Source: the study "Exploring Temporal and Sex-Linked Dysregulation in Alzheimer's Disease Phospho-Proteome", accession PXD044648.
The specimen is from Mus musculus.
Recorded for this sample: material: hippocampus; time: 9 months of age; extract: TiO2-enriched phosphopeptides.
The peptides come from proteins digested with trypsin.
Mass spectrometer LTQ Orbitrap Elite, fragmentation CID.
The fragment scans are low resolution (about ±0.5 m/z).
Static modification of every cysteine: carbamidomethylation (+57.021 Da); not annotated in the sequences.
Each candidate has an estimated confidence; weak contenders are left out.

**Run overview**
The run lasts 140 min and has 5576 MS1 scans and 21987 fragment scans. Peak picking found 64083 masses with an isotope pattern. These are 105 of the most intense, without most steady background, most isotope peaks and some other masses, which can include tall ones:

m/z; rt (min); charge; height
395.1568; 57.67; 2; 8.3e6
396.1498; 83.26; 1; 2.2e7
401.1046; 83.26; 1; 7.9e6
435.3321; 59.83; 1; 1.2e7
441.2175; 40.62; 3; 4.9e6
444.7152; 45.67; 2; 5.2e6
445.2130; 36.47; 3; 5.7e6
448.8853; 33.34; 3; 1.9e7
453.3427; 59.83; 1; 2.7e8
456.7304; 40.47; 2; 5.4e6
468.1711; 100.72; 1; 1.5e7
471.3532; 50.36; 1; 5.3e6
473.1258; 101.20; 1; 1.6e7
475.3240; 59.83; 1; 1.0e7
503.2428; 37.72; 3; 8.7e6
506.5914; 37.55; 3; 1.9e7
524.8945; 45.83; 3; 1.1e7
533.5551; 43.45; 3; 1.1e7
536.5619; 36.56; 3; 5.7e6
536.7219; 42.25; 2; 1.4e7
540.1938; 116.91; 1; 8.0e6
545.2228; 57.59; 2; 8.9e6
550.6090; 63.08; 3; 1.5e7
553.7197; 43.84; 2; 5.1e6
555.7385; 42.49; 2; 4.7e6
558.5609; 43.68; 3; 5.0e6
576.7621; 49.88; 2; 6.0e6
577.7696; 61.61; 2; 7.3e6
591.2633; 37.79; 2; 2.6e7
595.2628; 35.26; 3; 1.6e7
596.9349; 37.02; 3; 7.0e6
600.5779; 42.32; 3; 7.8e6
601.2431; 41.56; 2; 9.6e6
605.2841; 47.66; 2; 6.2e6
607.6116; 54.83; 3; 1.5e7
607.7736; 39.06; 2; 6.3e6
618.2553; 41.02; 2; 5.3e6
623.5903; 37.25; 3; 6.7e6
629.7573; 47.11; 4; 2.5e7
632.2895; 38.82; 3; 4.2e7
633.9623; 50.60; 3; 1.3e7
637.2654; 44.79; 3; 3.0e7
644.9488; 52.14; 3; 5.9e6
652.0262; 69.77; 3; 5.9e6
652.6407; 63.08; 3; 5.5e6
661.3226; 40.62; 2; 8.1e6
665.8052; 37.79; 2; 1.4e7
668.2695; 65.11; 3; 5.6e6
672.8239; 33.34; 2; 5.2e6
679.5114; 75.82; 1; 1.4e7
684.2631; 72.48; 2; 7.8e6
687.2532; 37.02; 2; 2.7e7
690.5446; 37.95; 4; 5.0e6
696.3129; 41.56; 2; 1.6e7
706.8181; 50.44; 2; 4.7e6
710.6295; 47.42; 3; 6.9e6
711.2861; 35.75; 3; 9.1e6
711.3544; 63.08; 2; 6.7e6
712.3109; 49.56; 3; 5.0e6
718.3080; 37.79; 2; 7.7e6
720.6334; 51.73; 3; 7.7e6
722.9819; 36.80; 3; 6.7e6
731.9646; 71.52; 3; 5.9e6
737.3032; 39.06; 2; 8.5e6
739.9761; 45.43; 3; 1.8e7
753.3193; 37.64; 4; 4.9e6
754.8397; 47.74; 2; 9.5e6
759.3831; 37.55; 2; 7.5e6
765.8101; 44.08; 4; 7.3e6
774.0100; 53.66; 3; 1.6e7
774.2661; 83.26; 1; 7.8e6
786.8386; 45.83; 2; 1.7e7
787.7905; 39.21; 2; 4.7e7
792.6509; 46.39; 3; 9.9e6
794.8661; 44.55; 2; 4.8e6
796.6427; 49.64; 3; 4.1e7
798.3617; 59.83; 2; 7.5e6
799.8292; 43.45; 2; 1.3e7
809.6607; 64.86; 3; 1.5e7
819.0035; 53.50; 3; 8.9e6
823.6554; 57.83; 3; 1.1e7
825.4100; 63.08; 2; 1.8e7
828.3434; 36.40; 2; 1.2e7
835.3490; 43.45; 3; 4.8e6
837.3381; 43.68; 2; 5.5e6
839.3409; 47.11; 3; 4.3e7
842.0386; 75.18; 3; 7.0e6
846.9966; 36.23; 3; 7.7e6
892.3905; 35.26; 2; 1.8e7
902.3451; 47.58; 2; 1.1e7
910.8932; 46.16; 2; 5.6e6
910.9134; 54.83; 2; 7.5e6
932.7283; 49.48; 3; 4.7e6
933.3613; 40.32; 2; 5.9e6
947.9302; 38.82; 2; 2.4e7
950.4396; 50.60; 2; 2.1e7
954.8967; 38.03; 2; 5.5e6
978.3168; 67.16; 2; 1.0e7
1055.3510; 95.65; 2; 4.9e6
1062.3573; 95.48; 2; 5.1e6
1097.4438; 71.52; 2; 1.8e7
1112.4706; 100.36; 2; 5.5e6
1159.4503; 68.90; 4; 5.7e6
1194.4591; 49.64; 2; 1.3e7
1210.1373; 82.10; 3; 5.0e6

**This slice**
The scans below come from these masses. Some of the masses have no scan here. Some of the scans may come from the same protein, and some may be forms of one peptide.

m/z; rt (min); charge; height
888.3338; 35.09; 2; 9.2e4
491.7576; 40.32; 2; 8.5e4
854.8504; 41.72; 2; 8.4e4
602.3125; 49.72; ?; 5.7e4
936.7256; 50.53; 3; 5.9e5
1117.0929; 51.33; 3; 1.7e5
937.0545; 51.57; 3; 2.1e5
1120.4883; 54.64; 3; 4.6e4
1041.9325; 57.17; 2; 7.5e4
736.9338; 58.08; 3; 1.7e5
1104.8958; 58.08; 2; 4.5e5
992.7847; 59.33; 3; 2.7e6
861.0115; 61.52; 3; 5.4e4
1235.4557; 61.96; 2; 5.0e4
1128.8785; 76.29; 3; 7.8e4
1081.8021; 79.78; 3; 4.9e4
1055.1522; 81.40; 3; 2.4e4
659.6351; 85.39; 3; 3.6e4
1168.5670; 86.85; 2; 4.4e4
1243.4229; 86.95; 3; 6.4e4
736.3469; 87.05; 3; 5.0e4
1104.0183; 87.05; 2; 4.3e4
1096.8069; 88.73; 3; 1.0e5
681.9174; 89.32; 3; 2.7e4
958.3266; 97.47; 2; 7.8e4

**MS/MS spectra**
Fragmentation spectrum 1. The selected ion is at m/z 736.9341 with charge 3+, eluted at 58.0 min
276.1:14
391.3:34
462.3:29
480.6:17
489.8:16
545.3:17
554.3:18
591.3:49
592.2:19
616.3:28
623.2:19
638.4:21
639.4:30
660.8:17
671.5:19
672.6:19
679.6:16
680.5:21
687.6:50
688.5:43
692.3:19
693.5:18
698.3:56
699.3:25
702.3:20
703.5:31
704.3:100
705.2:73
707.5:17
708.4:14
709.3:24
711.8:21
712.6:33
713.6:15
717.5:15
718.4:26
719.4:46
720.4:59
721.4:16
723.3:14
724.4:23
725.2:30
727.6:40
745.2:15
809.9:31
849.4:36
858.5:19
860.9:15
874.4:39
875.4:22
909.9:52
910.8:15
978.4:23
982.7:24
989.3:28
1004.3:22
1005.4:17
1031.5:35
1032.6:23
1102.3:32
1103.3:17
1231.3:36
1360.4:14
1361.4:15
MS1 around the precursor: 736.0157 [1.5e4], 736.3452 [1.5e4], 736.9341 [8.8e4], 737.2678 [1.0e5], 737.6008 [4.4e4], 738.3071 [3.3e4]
ID: VFDDDS[Phospho]DDIEEEEEADEK
Reliability: 99%
Other contenders: nothing close
Source protein: 17S U2 SnRNP complex component HTATSF1 (Htatsf1, Q8BGC0)
Fragment ions: y2 276.1, y3 391.3, y4 462.3, y8²⁺ 489.8, y9-H2O²⁺ 545.3, y9²⁺ 554.3, y5 591.3, b10²⁺ 616.3, y6-H2O 702.3, p-H3PO4³⁺ 704.3, y6 720.4, y6 isotope 721.4, b12²⁺ 745.2, y7 849.4, b15-H3PO4²⁺ 860.9, b14²⁺ 874.4, b15²⁺ 909.9, y8 978.4, b8 989.3, b9 1102.3, b9 isotope 1103.3, b10 1231.3, b11 1360.4, b11 isotope 1361.4

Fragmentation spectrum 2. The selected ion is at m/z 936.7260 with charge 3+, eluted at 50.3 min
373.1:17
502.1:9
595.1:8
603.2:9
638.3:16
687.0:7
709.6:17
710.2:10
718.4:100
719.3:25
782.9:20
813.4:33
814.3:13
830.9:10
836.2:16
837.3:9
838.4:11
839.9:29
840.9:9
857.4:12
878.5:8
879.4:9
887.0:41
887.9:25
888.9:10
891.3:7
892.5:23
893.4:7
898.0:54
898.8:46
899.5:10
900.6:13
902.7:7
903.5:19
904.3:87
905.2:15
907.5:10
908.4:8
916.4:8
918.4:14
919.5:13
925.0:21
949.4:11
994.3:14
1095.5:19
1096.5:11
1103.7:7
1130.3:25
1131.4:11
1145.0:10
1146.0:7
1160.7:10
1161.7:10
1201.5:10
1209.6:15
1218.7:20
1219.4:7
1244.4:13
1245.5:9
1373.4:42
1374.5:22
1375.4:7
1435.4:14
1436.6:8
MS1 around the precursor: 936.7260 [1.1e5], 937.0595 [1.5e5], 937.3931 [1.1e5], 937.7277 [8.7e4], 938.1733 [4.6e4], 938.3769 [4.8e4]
ID: ITNHEDGS[Phospho]PVNEPNETT[Phospho]PLTEPEK
Reliability: 90%
Other contenders: ITNHEDGS[Phospho]PVNEPNET[Phospho]TPLTEPEK (5%)
Too few site-determining ions to place the modification firmly.
Source protein: Neural cell adhesion molecule 2 (Ncam2, O35136)
Fragment ions for the first candidate: y3 373.1, y4 502.1, b5 595.1, y5 603.2, b12-H3PO4²⁺ 638.3, b6 710.2, y12²⁺ 718.4, y13²⁺ 782.9, y7 813.4, y7 isotope 814.3, y14-H2O²⁺ 830.9, b8-H3PO4 836.2, b8-H3PO4 isotope 837.3, y14²⁺ 839.9, b15²⁺ 857.4, p-H3PO4³⁺ 904.3, b17-H3PO4²⁺ 949.4, y8 994.3, y9 1095.5, y9 isotope 1096.5, b19²⁺ 1103.7, b10 1130.3, b10 isotope 1131.4, b20-H2O²⁺ 1145.0, b21-H2O²⁺ 1209.6, b21²⁺ 1218.7, b11 1244.4, b11 isotope 1245.5, b12 1373.4, b12 isotope 1374.5, y12 1435.4, y12 isotope 1436.6

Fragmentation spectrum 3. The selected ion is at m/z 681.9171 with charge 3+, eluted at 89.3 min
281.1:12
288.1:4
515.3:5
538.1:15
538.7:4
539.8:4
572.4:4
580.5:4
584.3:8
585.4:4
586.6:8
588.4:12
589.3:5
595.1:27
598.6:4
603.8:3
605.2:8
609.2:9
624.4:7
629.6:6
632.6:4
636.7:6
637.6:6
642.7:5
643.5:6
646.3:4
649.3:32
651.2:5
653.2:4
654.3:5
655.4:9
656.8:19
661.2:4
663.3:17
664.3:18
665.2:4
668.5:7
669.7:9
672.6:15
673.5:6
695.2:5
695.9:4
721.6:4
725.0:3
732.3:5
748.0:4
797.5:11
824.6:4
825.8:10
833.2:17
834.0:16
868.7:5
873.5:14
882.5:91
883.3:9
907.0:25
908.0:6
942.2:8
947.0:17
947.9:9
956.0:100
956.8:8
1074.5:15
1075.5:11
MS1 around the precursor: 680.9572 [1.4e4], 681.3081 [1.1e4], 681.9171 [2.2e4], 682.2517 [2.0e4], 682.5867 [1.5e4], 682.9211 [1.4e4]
ID: KEESEES[Phospho]EDDMGFGLFD
Reliability: 90%
Other contenders: KEES[Phospho]EESEDDMGFGLFD (10%)
Too few site-determining ions to place the modification firmly.
Source protein: Large ribosomal subunit protein P1 (Rplp1, P47955)
Fragment ions for the first candidate: y2 281.1, b9²⁺ 572.4, b11-H3PO4²⁺ 646.3, p-H3PO4³⁺ 649.3, y6 655.4, b11²⁺ 695.2, b6 732.3, b13²⁺ 797.5, b14²⁺ 825.8, b15-H3PO4²⁺ 833.2, b15-H2O²⁺ 873.5, b15²⁺ 882.5, b16-H3PO4²⁺ 907.0, b16-H2O²⁺ 947.0, b16²⁺ 956.0

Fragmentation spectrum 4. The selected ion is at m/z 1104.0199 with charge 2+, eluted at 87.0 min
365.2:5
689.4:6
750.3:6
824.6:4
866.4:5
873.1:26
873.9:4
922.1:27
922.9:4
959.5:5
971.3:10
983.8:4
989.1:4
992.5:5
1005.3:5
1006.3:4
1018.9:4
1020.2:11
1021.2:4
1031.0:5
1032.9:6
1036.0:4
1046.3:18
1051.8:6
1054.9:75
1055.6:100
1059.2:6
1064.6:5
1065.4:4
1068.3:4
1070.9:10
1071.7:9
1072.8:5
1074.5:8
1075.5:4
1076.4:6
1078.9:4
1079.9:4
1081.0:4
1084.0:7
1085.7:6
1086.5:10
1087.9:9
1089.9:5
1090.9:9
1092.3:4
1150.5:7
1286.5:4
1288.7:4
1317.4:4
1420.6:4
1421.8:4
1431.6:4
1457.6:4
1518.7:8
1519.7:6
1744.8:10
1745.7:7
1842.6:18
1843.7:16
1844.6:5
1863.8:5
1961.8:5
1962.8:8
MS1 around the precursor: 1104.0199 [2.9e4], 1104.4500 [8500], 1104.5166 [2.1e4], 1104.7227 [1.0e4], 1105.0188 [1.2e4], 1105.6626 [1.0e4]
ID: APPVPGAVSGGS[Phospho]GEVDELFDVK
Reliability: 90%
Other contenders: APPVPGAVS[Phospho]GGSGEVDELFDVK (5%)
Too few site-determining ions to place the modification firmly.
Source protein: Coatomer subunit epsilon (Cope, O89079)
Fragment ions for the first candidate: b4 365.2, b8 689.4, y6 750.3, y18-H3PO4²⁺ or y17²⁺ 873.1, y18²⁺ 922.1, b12-H3PO4 959.5, y19²⁺ or y20-H3PO4²⁺ 971.3, y20²⁺ 1020.2, p-H3PO4²⁺ 1054.9, y9-NH3 1076.4, a13 1086.5, y10 1150.5, y11 1317.4, y14-H3PO4 1420.6, y14-H3PO4 isotope 1421.8, y13 1431.6, b16 1457.6, y14 1518.7, y18-H3PO4 1744.8, y18 1842.6, b20-H3PO4 1863.8, b20 1961.8, b21-H3PO4 1962.8

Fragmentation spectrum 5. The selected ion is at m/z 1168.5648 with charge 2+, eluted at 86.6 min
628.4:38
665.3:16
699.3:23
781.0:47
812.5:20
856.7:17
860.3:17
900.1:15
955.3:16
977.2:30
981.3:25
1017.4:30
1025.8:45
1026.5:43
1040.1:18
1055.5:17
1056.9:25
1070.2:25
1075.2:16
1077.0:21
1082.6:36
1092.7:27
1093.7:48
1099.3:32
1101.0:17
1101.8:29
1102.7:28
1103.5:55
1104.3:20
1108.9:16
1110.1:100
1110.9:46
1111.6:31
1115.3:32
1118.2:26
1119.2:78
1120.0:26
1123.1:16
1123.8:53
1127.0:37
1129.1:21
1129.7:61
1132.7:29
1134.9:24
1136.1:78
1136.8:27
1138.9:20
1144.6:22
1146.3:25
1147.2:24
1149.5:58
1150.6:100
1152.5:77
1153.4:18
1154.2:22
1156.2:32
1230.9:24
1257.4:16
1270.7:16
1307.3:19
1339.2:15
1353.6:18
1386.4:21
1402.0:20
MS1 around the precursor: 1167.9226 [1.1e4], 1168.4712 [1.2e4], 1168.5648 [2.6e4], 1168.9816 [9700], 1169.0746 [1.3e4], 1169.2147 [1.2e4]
ID: TALPTSGS[Phospho]STGELELLAGEVPAR
Reliability: 20%
Other contenders: TALPTSGSS[Phospho]TGELELLAGEVPAR (20%); TALPTS[Phospho]GSSTGELELLAGEVPAR (15%); TALPTSGSST[Phospho]GELELLAGEVPAR (5%)
Too few site-determining ions to place the modification firmly.
Source protein: Epsin-1 (Epn1, Q80VP1), if the peptide is right
Fragment ions for the first candidate: y6 or b7 628.4, y7 699.3, y8 812.5, y20²⁺ 1025.8, y21²⁺ 1082.6, y22²⁺ 1118.2, p-H3PO4²⁺ 1119.2, y13 1353.6

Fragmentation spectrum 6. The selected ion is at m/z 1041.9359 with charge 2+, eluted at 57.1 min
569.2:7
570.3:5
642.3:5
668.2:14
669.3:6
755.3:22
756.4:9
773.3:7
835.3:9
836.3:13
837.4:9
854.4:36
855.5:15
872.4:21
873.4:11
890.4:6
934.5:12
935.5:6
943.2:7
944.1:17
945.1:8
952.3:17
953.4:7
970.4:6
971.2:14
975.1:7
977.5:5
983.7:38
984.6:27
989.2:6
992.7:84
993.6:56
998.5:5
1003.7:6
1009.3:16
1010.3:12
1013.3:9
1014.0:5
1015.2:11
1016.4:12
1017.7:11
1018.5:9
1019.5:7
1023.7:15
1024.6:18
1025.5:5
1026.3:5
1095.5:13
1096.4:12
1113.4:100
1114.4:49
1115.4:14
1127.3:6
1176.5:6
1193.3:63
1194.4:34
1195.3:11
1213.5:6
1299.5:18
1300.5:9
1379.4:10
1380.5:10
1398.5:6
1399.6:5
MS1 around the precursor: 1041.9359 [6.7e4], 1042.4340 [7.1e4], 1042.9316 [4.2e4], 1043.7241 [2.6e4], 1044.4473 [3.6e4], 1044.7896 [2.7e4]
ID: T[Phospho]SSESIVSVPASSTSGS[Phospho]PSR
Reliability: 20%
Other contenders: TSSES[Phospho]IVSVPASSTSGS[Phospho]PSR (10%); TS[Phospho]SESIVSVPASSTSGS[Phospho]PSR (10%); TSS[Phospho]ESIVSVPASSTSGS[Phospho]PSR (10%)
Too few site-determining ions to place the modification firmly.
Source protein: Isoform 4 of Actin-binding LIM protein 2 (Ablim2, Q8BL65-4) (or a close relative), if the peptide is right
Fragment ions for the first candidate: b8-H3PO4 773.3, b9-H3PO4 872.4, b9-H3PO4 isotope 873.4, b9-H2O 952.3, b9-H2O isotope 953.4, b9 970.4, p-H3PO4²⁺ 992.7, y10-H2O 998.5, y10 1016.4, y11-H2O 1095.5, y11 1113.4, y11 isotope 1114.4, y13 1299.5, y14-H2O 1380.5, y14 1398.5, y14 isotope 1399.6

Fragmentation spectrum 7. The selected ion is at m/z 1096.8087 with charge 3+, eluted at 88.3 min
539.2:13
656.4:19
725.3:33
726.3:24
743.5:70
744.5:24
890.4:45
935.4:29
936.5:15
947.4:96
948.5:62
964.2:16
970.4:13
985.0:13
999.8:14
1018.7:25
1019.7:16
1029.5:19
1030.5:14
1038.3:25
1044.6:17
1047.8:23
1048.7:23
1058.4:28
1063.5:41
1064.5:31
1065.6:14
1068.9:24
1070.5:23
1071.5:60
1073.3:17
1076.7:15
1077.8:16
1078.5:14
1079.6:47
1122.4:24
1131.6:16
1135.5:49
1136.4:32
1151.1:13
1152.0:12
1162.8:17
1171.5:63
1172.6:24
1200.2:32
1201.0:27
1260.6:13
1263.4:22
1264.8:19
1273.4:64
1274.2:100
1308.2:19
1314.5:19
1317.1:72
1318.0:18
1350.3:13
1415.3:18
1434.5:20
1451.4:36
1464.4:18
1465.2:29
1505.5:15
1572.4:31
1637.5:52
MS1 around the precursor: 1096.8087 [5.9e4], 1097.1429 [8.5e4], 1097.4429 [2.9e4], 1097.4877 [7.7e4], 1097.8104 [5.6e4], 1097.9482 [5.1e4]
ID: SAPPAGDEPLAETES[Phospho]ES[Phospho]EAELAGFSPVVDVK
Reliability: 35%
Other contenders: SAPPAGDEPLAET[Phospho]ESES[Phospho]EAELAGFSPVVDVK (25%); SAPPAGDEPLAET[Phospho]ES[Phospho]ESEAELAGFSPVVDVK (20%)
Too few site-determining ions to place the modification firmly.
Source protein: Reticulophagy regulator 2 (Retreg2, Q6NS82), if the peptide is right
Fragment ions for the first candidate: y6 656.4, b8 725.3, y7 743.5, y7 isotope 744.5, y8 890.4, b10 935.4, b10 isotope 936.5, y9 947.4, y9 isotope 948.5, b18-H2O²⁺ 970.4, b20-H2O²⁺ 1070.5, y19²⁺ 1077.8, b20²⁺ 1079.6, b22-H3PO4²⁺ 1122.4, y11 1131.6, b12 1135.5, b12 isotope 1136.4, b23-H3PO4²⁺ 1151.1, b22²⁺ 1171.5, b23²⁺ 1200.2, y12 1260.6, b24²⁺ 1273.4, b25-H2O²⁺ 1308.2, b25²⁺ 1317.1, b27²⁺ 1415.3

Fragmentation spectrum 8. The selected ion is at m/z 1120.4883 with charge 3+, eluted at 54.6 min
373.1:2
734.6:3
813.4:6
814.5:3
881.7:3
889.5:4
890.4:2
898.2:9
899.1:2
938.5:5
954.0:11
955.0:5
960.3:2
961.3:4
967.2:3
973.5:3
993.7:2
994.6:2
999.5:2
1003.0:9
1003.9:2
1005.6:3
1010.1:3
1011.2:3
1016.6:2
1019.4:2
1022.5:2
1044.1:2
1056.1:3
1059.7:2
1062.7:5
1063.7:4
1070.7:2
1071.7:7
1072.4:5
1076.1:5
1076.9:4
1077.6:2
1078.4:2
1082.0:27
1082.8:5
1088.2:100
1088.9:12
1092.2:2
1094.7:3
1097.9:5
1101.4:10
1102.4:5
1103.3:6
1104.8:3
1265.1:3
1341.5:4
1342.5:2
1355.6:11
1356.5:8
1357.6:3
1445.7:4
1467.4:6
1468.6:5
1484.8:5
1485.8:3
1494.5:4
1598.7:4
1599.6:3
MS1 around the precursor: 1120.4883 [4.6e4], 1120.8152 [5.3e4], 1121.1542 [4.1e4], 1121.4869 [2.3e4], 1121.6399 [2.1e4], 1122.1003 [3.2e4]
ID: TEDERITN[Deamidated]HEDGSPVNEPNETT[Phospho]PLTEPEK
Reliability: 45%
Other contenders: TEDERITNHEDGSPVNEPNETT[Phospho]PLTEPEK via the M+1 peak (10%); TEDERITNHEDGSPVN[Deamidated]EPNETT[Phospho]PLTEPEK (10%); TEDERITNHEDGS[Phospho]PVNEPNETTPLTEPEK via the M+1 peak (10%)
Source protein: Neural cell adhesion molecule 2 (Ncam2, O35136), if the peptide is right
Fragment ions for the first candidate: y3 373.1, y7 813.4, y7 isotope 814.5, b16²⁺ 898.2, b17-H2O²⁺ 954.0, b8 960.3, y18²⁺ 1010.1, p-H3PO4³⁺ 1088.2, b11 1341.5, b11 isotope 1342.5, b13-H2O 1467.4

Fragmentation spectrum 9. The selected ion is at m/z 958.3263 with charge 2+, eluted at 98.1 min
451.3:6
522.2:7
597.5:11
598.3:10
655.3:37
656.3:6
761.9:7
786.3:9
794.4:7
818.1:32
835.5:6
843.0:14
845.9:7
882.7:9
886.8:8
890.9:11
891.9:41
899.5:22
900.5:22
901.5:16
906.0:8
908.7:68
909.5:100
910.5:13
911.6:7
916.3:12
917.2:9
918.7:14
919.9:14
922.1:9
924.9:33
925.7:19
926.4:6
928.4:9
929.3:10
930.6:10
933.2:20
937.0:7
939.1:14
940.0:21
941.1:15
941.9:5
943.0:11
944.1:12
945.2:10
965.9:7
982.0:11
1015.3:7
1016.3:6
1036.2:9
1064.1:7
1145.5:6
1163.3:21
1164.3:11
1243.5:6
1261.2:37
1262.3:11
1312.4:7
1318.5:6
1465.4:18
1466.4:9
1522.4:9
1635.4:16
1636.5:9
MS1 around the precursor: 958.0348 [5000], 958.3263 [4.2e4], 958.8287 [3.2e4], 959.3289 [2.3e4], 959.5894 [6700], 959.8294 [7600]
ID: EESEES[Phospho]EDDMGFGLFD
Reliability: 60%
Other contenders: EES[Phospho]EESEDDMGFGLFD (25%); EESEES[Phospho]DEDMGFGLFD (15%)
Source protein: Large ribosomal subunit protein P1 (Rplp1, P47955)
Fragment ions for the first candidate: y4 451.3, y6 655.3, y6 isotope 656.3, y7 786.3, b7 900.5, p-H3PO4²⁺ 909.5, b8 1015.3, y10 1145.5, b10-H3PO4 1163.3, b10-H3PO4 isotope 1164.3, b10-H2O 1243.5, b10 1261.2, b10 isotope 1262.3, y11 1312.4, b11 1318.5, b12 1465.4, b12 isotope 1466.4, b13 1522.4, b14 1635.4, b14 isotope 1636.5

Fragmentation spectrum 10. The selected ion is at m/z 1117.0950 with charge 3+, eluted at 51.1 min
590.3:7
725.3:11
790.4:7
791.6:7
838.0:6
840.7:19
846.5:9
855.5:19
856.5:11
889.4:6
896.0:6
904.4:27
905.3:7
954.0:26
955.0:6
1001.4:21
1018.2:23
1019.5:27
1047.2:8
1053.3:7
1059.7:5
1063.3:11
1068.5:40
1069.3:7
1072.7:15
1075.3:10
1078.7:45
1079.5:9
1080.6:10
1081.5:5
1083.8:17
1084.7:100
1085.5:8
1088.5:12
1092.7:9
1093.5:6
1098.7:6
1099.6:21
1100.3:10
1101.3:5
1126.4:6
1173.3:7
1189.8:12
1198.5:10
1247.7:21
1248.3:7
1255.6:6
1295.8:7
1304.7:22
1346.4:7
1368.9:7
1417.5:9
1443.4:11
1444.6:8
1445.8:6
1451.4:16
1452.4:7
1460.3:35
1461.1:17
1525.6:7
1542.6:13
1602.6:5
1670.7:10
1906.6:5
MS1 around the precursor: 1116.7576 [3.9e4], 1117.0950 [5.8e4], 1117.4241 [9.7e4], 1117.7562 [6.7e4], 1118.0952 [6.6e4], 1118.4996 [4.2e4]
ID: AEETPSQLDQDTQVQDM[Oxidation]DEGS[Phospho]DDEEEGQK
Reliability: 90%
Other contenders: nothing close
Source protein: Splicing factor 3A subunit 1 (Sf3a1, Q8K4Z5)
Fragment ions: y5 590.3, b7-H2O 725.3, y14²⁺ 840.7, y15-H3PO4²⁺ 855.5, y15²⁺ 904.4, y16²⁺ 954.0, y17²⁺ or y9-H3PO4 1018.2, y18-H3PO4²⁺ 1019.5, y18²⁺ 1068.5, y10-H3PO4 1075.3, p-H3PO4³⁺ 1084.7, b10 1099.6, y10 1173.3, y20²⁺ 1189.8, y21-H3PO4²⁺ 1198.5, y21²⁺ 1247.7, y12 1417.5, b13 1443.4, y25-H2O²⁺ or y25-NH3²⁺ 1451.4, y25²⁺ 1460.3, b14 1542.6, b15 1670.7, y16 1906.6

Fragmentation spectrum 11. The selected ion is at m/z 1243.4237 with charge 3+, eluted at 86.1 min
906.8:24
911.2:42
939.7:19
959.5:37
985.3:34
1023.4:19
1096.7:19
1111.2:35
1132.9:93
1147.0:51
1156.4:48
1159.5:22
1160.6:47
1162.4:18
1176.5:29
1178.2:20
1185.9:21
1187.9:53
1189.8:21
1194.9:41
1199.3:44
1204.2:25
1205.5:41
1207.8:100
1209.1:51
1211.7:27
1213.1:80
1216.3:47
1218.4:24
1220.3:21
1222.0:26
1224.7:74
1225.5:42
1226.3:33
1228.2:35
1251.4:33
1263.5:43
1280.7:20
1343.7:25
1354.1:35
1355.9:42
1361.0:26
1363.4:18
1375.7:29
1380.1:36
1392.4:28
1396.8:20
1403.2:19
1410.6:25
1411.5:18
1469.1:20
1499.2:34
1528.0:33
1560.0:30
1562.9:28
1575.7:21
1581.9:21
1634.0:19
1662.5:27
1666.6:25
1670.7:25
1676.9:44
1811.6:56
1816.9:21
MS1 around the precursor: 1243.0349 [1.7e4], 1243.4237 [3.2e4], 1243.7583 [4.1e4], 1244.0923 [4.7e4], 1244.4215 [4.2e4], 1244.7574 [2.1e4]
ID: VYS[Phospho]LPDGTFS[Phospho]SEEDEEDEEEEEEEEEEEET
Reliability: 10%
Other contenders: VYSLPDGTFS[Phospho]S[Phospho]EEDEEDEEEEEEEEEEEET (10%); VYS[Phospho]LPDGTFSS[Phospho]EEDEEDEEEEEEEEEEEET (10%); VYS[Phospho]LPDGT[Phospho]FSSEEDEEDEEEEEEEEEEEET (10%)
Too few site-determining ions to place the modification firmly.
Source protein: Eukaryotic translation initiation factor 3 subunit D (Eif3d, O70194), if the peptide is right
Fragment ions for the first candidate: y8 1023.4, b19-H3PO4²⁺ 1111.2, b20²⁺ 1224.7, y11-H2O 1392.4, y11 1410.6, y11 isotope 1411.5, b26-H3PO4²⁺ 1562.9

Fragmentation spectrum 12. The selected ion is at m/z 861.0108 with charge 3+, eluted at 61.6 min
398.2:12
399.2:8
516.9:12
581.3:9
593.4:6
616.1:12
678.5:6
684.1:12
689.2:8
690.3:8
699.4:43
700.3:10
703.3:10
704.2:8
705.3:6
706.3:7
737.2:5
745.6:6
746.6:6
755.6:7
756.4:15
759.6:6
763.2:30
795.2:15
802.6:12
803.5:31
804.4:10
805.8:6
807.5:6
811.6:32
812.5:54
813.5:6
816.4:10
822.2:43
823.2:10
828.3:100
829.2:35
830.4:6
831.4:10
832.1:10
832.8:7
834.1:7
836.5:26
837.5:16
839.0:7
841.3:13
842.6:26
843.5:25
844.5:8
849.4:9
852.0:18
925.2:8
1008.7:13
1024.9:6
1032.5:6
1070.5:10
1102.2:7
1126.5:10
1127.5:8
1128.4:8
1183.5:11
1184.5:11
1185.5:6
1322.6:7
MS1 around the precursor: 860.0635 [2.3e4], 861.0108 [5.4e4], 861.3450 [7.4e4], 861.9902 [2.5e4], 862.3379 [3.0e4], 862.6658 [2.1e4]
ID: QSYGES[Phospho]PQLLS[Phospho]PTPTEGDQDDR via the M+1 peak
Reliability: 50%
Other contenders: QS[Phospho]YGESPQLLS[Phospho]PTPTEGDQDDR via the M+1 peak (5%)
Too few site-determining ions to place the modification firmly.
Source protein: Isoform 4 of Actin-binding LIM protein 2 (Ablim2, Q8BL65-4) (or a close relative), if the peptide is right
Fragment ions for the first candidate: y9²⁺ 516.9, y11²⁺ 616.1, y12²⁺ 699.4, y14-H2O²⁺ 803.5, y14²⁺ 812.5, p-H3PO4³⁺ 828.3, y7 834.1, y16²⁺ 925.2, y17²⁺ 1008.7, y9 1032.5, b9 1070.5, b10 1183.5

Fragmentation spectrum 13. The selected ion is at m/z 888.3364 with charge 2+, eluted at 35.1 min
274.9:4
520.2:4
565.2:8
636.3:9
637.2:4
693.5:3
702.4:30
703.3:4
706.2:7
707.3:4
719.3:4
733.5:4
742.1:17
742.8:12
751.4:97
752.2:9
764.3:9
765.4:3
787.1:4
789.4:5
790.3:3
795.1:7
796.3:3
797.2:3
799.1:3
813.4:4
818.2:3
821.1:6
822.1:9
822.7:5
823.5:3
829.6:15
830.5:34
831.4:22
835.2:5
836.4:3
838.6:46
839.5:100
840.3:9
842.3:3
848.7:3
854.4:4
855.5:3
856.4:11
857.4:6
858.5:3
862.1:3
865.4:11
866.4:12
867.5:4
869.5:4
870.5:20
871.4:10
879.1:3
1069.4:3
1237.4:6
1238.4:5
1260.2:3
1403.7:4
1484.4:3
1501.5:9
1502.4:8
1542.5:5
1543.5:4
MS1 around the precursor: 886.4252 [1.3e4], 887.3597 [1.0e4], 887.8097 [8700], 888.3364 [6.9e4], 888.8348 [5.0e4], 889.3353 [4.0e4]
ID: NCPS[Phospho]PM[Oxidation]QTGAATDDSK
Reliability: 98%
Other contenders: nothing close
Source protein: ELAV-like protein 4 (Elavl4, Q61701)
Fragment ions: b2 274.9, y5 565.2, y6 or b5 636.3, y14-H3PO4²⁺ 702.4, y7 707.3, y14²⁺ 751.4, y8 764.3, y8 isotope 765.4, b7-H3PO4 813.4, p-H3PO4²⁺ 839.5, y9 865.4, b9 1069.4, y12 1237.4, y12 isotope 1238.4, y14-H3PO4 1403.7, y14 1501.5, y14 isotope 1502.4, b14 1542.5, b14 isotope 1543.5

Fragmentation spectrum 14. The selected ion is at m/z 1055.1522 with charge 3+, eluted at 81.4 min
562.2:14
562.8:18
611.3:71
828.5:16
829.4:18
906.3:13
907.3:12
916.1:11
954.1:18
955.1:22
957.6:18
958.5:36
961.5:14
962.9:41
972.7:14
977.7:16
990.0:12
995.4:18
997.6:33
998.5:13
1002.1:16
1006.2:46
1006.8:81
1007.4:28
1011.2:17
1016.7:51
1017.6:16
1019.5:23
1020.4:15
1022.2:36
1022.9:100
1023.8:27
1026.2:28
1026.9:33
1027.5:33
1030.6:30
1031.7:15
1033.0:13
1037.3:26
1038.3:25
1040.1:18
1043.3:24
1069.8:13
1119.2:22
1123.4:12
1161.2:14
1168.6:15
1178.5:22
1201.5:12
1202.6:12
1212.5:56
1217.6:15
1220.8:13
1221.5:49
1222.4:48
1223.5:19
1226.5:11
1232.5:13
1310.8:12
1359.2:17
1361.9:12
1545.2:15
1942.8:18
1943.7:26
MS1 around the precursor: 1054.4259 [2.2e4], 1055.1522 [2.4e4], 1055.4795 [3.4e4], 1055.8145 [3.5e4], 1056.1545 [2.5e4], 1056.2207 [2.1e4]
ID: ATTPQLTDVSEDLDQQSLPS[Phospho]EPEEALNR
Reliability: 90%
Other contenders: nothing close
Source protein: Reticulophagy regulator 2 (Retreg2, Q6NS82)
Fragment ions: y10²⁺ 611.3, y7 or b8 828.5, y8 957.6, b18-H2O²⁺ 962.9, y17-H2O²⁺ 1002.1, y17²⁺ 1011.2, p-H3PO4³⁺ 1022.9, y19²⁺ 1119.2, y10-H3PO4 1123.4, y20²⁺ or b21²⁺ 1168.6, y10 1221.5, y10 isotope 1222.4, y21²⁺ 1226.5, b23-H3PO4²⁺ 1232.5, b18 1942.8, b18 isotope 1943.7

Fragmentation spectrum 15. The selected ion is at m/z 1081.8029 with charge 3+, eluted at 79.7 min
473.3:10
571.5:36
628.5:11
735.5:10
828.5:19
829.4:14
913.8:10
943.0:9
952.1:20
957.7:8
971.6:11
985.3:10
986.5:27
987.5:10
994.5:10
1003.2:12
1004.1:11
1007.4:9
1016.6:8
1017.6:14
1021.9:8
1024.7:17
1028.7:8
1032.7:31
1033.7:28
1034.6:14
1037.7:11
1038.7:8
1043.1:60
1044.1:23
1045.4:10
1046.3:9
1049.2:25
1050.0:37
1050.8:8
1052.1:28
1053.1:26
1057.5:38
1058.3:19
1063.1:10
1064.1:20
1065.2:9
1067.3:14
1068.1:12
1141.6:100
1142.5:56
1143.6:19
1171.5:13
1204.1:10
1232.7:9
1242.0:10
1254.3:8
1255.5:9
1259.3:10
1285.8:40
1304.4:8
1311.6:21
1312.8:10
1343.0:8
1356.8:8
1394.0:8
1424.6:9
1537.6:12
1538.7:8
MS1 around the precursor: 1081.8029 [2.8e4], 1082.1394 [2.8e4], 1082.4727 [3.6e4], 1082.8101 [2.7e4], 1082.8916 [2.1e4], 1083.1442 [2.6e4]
ID: ATT[Phospho]PQLTDVS[Phospho]EDLDQQSLPSEPEEALNR
Reliability: 45%
Other contenders: ATTPQLT[Phospho]DVS[Phospho]EDLDQQSLPSEPEEALNR (10%); AT[Phospho]TPQLTDVS[Phospho]EDLDQQSLPSEPEEALNR (10%); ATT[Phospho]PQLTDVSEDLDQQS[Phospho]LPSEPEEALNR (5%)
Too few site-determining ions to place the modification firmly.
Source protein: Reticulophagy regulator 2 (Retreg2, Q6NS82), if the peptide is right
Fragment ions for the first candidate: y4 473.3, y10²⁺ 571.5, y13²⁺ 735.5, y7 828.5, y16²⁺ 913.8, b16-H2O²⁺ 943.0, b16²⁺ 952.1, y8 957.7, b17-H2O²⁺ 986.5, b18-H3PO4²⁺ 1003.2, b9 1007.4, b18-H2O²⁺ 1043.1, p-H3PO4³⁺ 1049.2, y10 1141.6, y10 isotope 1142.5

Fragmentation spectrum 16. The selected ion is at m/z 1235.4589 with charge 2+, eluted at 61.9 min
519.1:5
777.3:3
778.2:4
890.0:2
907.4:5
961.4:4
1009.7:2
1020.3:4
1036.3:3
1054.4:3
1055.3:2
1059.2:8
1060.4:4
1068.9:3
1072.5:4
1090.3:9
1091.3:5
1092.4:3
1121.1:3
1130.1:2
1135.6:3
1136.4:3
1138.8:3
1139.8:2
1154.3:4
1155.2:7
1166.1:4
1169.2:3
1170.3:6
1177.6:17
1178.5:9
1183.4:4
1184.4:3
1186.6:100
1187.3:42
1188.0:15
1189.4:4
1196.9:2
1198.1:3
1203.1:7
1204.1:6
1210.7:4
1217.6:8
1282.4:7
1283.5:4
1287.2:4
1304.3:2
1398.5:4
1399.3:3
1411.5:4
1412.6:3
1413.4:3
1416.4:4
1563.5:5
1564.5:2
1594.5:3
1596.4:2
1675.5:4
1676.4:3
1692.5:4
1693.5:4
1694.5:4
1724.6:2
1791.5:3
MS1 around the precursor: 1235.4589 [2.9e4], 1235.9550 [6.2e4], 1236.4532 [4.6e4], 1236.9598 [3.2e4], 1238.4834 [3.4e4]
ID: FGESEEVEM[Oxidation]EVES[Phospho]DEEDQEK
Reliability: 90%
Other contenders: nothing close
Source protein: Splicing factor 3A subunit 1 (Sf3a1, Q8K4Z5)
Fragment ions: y4 519.1, y6 777.3, b7 778.2, b8 907.4, y8-H3PO4 961.4, b9-H2O 1036.3, b9 1054.4, y8 1059.2, y17²⁺ 1068.9, y9-H3PO4 1090.3, y9-H3PO4 isotope 1091.3, y9-H2O 1170.3, b10 1183.4, b10 isotope 1184.4, p-H3PO4²⁺ 1186.6, y10-H3PO4 1189.4, b11 1282.4, b11 isotope 1283.5, y11-H2O 1398.5, b12 1411.5, b12 isotope 1412.6, y11 1416.4, y12 1563.5, y12 isotope 1564.5, y13-H3PO4 1594.5, y13 1692.5, b15-H3PO4 1724.6, y14 1791.5

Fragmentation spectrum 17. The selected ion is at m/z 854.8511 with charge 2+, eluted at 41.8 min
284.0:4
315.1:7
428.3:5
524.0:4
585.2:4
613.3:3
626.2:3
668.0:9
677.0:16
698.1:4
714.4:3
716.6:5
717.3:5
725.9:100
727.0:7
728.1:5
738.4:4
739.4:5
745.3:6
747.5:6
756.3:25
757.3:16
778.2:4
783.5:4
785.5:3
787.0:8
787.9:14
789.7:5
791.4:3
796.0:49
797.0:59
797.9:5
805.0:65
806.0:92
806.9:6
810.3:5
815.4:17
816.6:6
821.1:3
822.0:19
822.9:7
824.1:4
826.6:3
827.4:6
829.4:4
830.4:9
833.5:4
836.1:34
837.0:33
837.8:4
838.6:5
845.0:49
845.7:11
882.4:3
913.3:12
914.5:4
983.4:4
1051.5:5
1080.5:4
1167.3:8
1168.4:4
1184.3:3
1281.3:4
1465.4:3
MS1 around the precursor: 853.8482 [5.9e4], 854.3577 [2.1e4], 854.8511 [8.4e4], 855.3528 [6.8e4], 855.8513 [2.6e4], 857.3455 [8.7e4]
ID: EEPGESS[Phospho]PGDETVAPK
Reliability: 90%
Other contenders: EEPGES[Phospho]SPGDETVAPK (10%)
Too few site-determining ions to place the modification firmly.
Source protein: Zinc fingers and homeoboxes protein 1 (Zhx1, P70121)
Fragment ions for the first candidate: y3 315.1, b5-H2O 524.0, y6-H2O 626.2, y14-H3PO4²⁺ or y13²⁺ 677.0, b7-H3PO4 698.1, y14²⁺ 725.9, b7-H2O 778.2, b7 796.0, p-H3PO4²⁺ 806.0, p-H2O²⁺ 845.7, y9 913.3, y9 isotope 914.5, y10 1080.5, y11 1167.3, y11 isotope 1168.4, b14 1465.4

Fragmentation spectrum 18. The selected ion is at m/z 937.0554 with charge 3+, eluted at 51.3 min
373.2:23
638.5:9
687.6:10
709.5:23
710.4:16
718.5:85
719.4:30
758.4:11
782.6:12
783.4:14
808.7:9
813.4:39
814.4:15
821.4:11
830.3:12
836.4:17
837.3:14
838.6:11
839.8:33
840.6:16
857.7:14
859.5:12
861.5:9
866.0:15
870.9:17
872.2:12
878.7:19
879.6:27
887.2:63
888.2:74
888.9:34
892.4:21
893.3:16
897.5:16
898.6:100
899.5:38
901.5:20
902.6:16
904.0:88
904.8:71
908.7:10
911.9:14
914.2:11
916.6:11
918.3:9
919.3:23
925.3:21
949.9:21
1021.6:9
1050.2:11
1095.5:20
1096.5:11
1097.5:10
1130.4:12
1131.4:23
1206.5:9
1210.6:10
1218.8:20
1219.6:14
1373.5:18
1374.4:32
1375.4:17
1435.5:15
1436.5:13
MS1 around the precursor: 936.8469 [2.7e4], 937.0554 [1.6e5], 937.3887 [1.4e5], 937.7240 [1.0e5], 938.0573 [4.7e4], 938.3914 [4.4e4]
ID: ITNHEDGS[Phospho]PVNEPNETT[Phospho]PLTEPEK via the M+1 peak
Reliability: 30%
Other contenders: ITNHEDGS[Phospho]PVNEPNET[Phospho]TPLTEPEK via the M+1 peak (30%); IT[Phospho]N[Deamidated]HEDGSPVNEPNET[Phospho]TPLTEPEK (20%); IT[Phospho]NHEDGSPVN[Deamidated]EPNET[Phospho]TPLTEPEK (5%)
Source protein: Neural cell adhesion molecule 2 (Ncam2, O35136)
Fragment ions for the first candidate: y3 373.2, b12-H3PO4²⁺ 638.5, b12²⁺ 687.6, y12²⁺ 718.5, y7 813.4, y7 isotope 814.4, b8-H3PO4 836.4, y14²⁺ 839.8, b15²⁺ 857.7, p-H3PO4³⁺ 904.0, y17²⁺ 1021.6, y18²⁺ 1050.2, y9 1095.5, y9 isotope 1096.5, b10 1130.4, y10-H2O 1206.5, b21²⁺ 1218.8, b12 1373.5, y12 1435.5, y12 isotope 1436.5

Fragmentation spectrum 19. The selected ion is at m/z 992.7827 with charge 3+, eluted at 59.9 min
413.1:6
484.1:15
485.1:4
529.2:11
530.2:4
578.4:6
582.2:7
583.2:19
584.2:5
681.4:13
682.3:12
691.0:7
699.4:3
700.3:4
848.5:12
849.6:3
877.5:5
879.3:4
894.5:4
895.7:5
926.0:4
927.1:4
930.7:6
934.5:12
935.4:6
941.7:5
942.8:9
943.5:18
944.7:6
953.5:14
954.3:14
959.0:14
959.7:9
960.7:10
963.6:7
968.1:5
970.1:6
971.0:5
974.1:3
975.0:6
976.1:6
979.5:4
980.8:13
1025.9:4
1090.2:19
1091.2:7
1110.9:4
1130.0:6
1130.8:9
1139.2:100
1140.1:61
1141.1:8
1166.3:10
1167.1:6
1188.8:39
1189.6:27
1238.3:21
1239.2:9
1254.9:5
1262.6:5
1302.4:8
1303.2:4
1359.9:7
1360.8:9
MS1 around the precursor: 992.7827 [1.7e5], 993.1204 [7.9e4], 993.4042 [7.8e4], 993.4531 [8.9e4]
ID: QEN[Deamidated]GAVVPLQAGDGEEGPAPQPHSPPS[Phospho]TK via the M+1 peak
Reliability: 90%
Other contenders: nothing close
Source protein: Proline-rich transmembrane protein 2 (Prrt2, E9PUL5)
Fragment ions: b4-NH3 413.1, b5-NH3 484.1, b5-NH3 isotope 485.1, y10-H3PO4²⁺ 529.2, y10²⁺ 578.4, b6-H2O 582.2, b6-NH3 or b12²⁺ 583.2, b7-H2O 681.4, b7 699.4, y16²⁺ 848.5, y18²⁺ 934.5, b20²⁺ 959.7, y19²⁺ 970.1, y22-H3PO4²⁺ or y21²⁺ 1090.2, y22²⁺ 1139.2, y23²⁺ 1188.8, y24²⁺ 1238.3, b13-H2O 1262.6, y26²⁺ 1302.4, y27²⁺ 1359.9

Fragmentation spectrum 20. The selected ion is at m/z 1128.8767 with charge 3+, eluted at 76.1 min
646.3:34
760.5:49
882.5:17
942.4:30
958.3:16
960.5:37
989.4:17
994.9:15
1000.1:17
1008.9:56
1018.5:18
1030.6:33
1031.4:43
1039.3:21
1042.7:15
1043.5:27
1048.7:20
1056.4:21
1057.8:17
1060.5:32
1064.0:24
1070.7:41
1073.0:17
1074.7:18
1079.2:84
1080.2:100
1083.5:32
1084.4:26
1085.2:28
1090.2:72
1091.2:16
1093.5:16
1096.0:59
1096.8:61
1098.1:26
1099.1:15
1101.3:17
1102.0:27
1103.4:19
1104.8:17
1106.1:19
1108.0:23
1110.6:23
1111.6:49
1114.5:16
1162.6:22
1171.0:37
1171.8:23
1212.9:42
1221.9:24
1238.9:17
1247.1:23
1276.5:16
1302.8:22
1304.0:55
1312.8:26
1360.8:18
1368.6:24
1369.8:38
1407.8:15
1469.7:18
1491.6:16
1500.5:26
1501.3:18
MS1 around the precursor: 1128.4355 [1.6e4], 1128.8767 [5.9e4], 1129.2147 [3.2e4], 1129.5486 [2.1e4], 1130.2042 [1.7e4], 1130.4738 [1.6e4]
ID: AELAPETTETPVETPETVQATDLSLNPEEGSK via the M+1 peak
Reliability: 80%
Other contenders: AELAPETTETPVETPETVQ[Deamidated]ATDLSLNPEEGSK (10%)
A deamidated peptide is hard to tell from a heavier isotope of the unmodified one.
Source protein: Proline-rich transmembrane protein 2 (Prrt2, E9PUL5)
Fragment ions for the first candidate: y6 646.3, y7 760.5, b9 or y9-H2O 942.4, y18²⁺ 958.3, y9 960.5, y19²⁺ 1008.9, b10 1043.5, y20²⁺ 1073.0, y22²⁺ 1171.0, b23²⁺ 1212.9, y23²⁺ 1221.9, b24-H2O²⁺ 1247.1, b25-H2O²⁺ 1304.0, b25²⁺ 1312.8, y13 1360.8, b13 1368.6, b26²⁺ 1369.8, b14 1469.7, y28²⁺ 1500.5

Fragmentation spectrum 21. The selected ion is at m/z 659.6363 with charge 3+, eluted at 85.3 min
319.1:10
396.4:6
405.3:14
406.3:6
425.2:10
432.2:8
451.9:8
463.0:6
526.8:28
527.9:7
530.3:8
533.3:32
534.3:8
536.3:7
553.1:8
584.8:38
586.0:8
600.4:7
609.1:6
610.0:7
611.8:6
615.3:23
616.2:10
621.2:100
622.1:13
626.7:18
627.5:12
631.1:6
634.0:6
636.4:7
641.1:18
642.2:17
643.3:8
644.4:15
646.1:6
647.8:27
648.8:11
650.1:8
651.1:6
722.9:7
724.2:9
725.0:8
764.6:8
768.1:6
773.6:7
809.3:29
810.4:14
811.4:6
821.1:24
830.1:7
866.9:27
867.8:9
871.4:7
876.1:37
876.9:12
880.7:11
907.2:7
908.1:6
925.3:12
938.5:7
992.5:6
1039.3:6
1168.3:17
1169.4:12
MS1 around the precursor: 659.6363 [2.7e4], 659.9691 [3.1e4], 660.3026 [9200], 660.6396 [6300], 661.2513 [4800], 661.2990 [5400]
ID: LISESS[Phospho]PMNEFETLTAK
Reliability: 80%
Other contenders: LISES[Phospho]SPMNEFETLTAK (15%)
Too few site-determining ions to place the modification firmly.
Source protein: Kinesin-like protein KIF21A (Kif21a, Q9QXL2)
Fragment ions for the first candidate: y3 319.1, y7²⁺ 405.3, b4-H2O 425.2, y4 432.2, y9²⁺ 526.8, b5 530.3, y5 533.3, y5 isotope 534.3, b10²⁺ 584.8, y11²⁺ 641.1, b12²⁺ 722.9, y12²⁺ or b13-H3PO4²⁺ 724.2, y13²⁺ 768.1, y7 809.3, y7 isotope 810.4, b16-H3PO4²⁺ or y15-H2O²⁺ 866.9, b15-H2O²⁺ 871.4, y15²⁺ 876.1, b15²⁺ 880.7, b8 925.3, y8 938.5, b9 1039.3, b10 1168.3, b10 isotope 1169.4

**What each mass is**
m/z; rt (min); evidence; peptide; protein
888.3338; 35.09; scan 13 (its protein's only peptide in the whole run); NCPS[Phospho]PM[Oxidation]QTGAATDDSK; Elavl4 (rests on one peptide)
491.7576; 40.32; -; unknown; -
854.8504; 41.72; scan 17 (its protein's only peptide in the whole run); EEPGESS[Phospho]PGDETVAPK (site uncertain); Zhx1 (rests on one peptide)
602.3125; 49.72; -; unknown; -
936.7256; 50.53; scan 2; ITNHEDGS[Phospho]PVNEPNETT[Phospho]PLTEPEK (site uncertain); Ncam2
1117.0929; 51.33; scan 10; AEETPSQLDQDTQVQDM[Oxidation]DEGS[Phospho]DDEEEGQK; Sf3a1
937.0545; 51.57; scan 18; ITNHEDGS[Phospho]PVNEPNETT[Phospho]PLTEPEK via the M+1 peak (modification uncertain); Ncam2
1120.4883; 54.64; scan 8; TEDERITN[Deamidated]HEDGSPVNEPNETT[Phospho]PLTEPEK (only a guess); Ncam2, if the peptide is right
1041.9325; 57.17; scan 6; T[Phospho]SSESIVSVPASSTSGS[Phospho]PSR (only a guess); Ablim2 (or a close relative), if the peptide is right
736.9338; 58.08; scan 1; VFDDDS[Phospho]DDIEEEEEADEK; Htatsf1
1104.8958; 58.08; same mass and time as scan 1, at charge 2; VFDDDS[Phospho]DDIEEEEEADEK; Htatsf1
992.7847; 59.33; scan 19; QEN[Deamidated]GAVVPLQAGDGEEGPAPQPHSPPS[Phospho]TK via the M+1 peak; Prrt2
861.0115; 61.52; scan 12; QSYGES[Phospho]PQLLS[Phospho]PTPTEGDQDDR via the M+1 peak (uncertain); Ablim2 (or a close relative), if the peptide is right
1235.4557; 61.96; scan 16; FGESEEVEM[Oxidation]EVES[Phospho]DEEDQEK; Sf3a1
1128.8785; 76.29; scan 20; AELAPETTETPVETPETVQATDLSLNPEEGSK via the M+1 peak (uncertain); Prrt2
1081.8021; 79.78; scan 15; ATT[Phospho]PQLTDVS[Phospho]EDLDQQSLPSEPEEALNR (only a guess); Retreg2, if the peptide is right
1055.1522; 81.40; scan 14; ATTPQLTDVSEDLDQQSLPS[Phospho]EPEEALNR; Retreg2
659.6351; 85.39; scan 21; LISESS[Phospho]PMNEFETLTAK (site uncertain); Kif21a
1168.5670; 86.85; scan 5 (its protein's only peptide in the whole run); TALPTSGS[Phospho]STGELELLAGEVPAR (only a guess); Epn1, if the peptide is right (rests on one peptide)
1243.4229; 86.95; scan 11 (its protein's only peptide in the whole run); VYS[Phospho]LPDGTFS[Phospho]SEEDEEDEEEEEEEEEEEET (only a guess); Eif3d, if the peptide is right (rests on one peptide)
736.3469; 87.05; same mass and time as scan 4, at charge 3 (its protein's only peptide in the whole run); APPVPGAVSGGS[Phospho]GEVDELFDVK (site uncertain); Cope (rests on one peptide)
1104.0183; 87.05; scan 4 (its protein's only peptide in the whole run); APPVPGAVSGGS[Phospho]GEVDELFDVK (site uncertain); Cope (rests on one peptide)
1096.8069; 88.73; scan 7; SAPPAGDEPLAETES[Phospho]ES[Phospho]EAELAGFSPVVDVK (only a guess); Retreg2, if the peptide is right
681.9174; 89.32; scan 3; KEESEES[Phospho]EDDMGFGLFD (site uncertain); Rplp1
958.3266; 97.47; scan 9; EESEES[Phospho]EDDMGFGLFD (site uncertain); Rplp1

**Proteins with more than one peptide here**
- Scans 3 and 9: 2 peptides of Large ribosomal subunit protein P1 (Rplp1, P47955). These scans cover residues 98-114 of its 114 residues.
- Scans 10 and 16: 2 peptides of Splicing factor 3A subunit 1 (Sf3a1, Q8K4Z5). These scans cover residues 317-365 of its 791 residues.
- Scans 19 and 20: 2 peptides of Proline-rich transmembrane protein 2 (Prrt2, E9PUL5). These scans cover residues 65-96 and 185-213 of its 346 residues.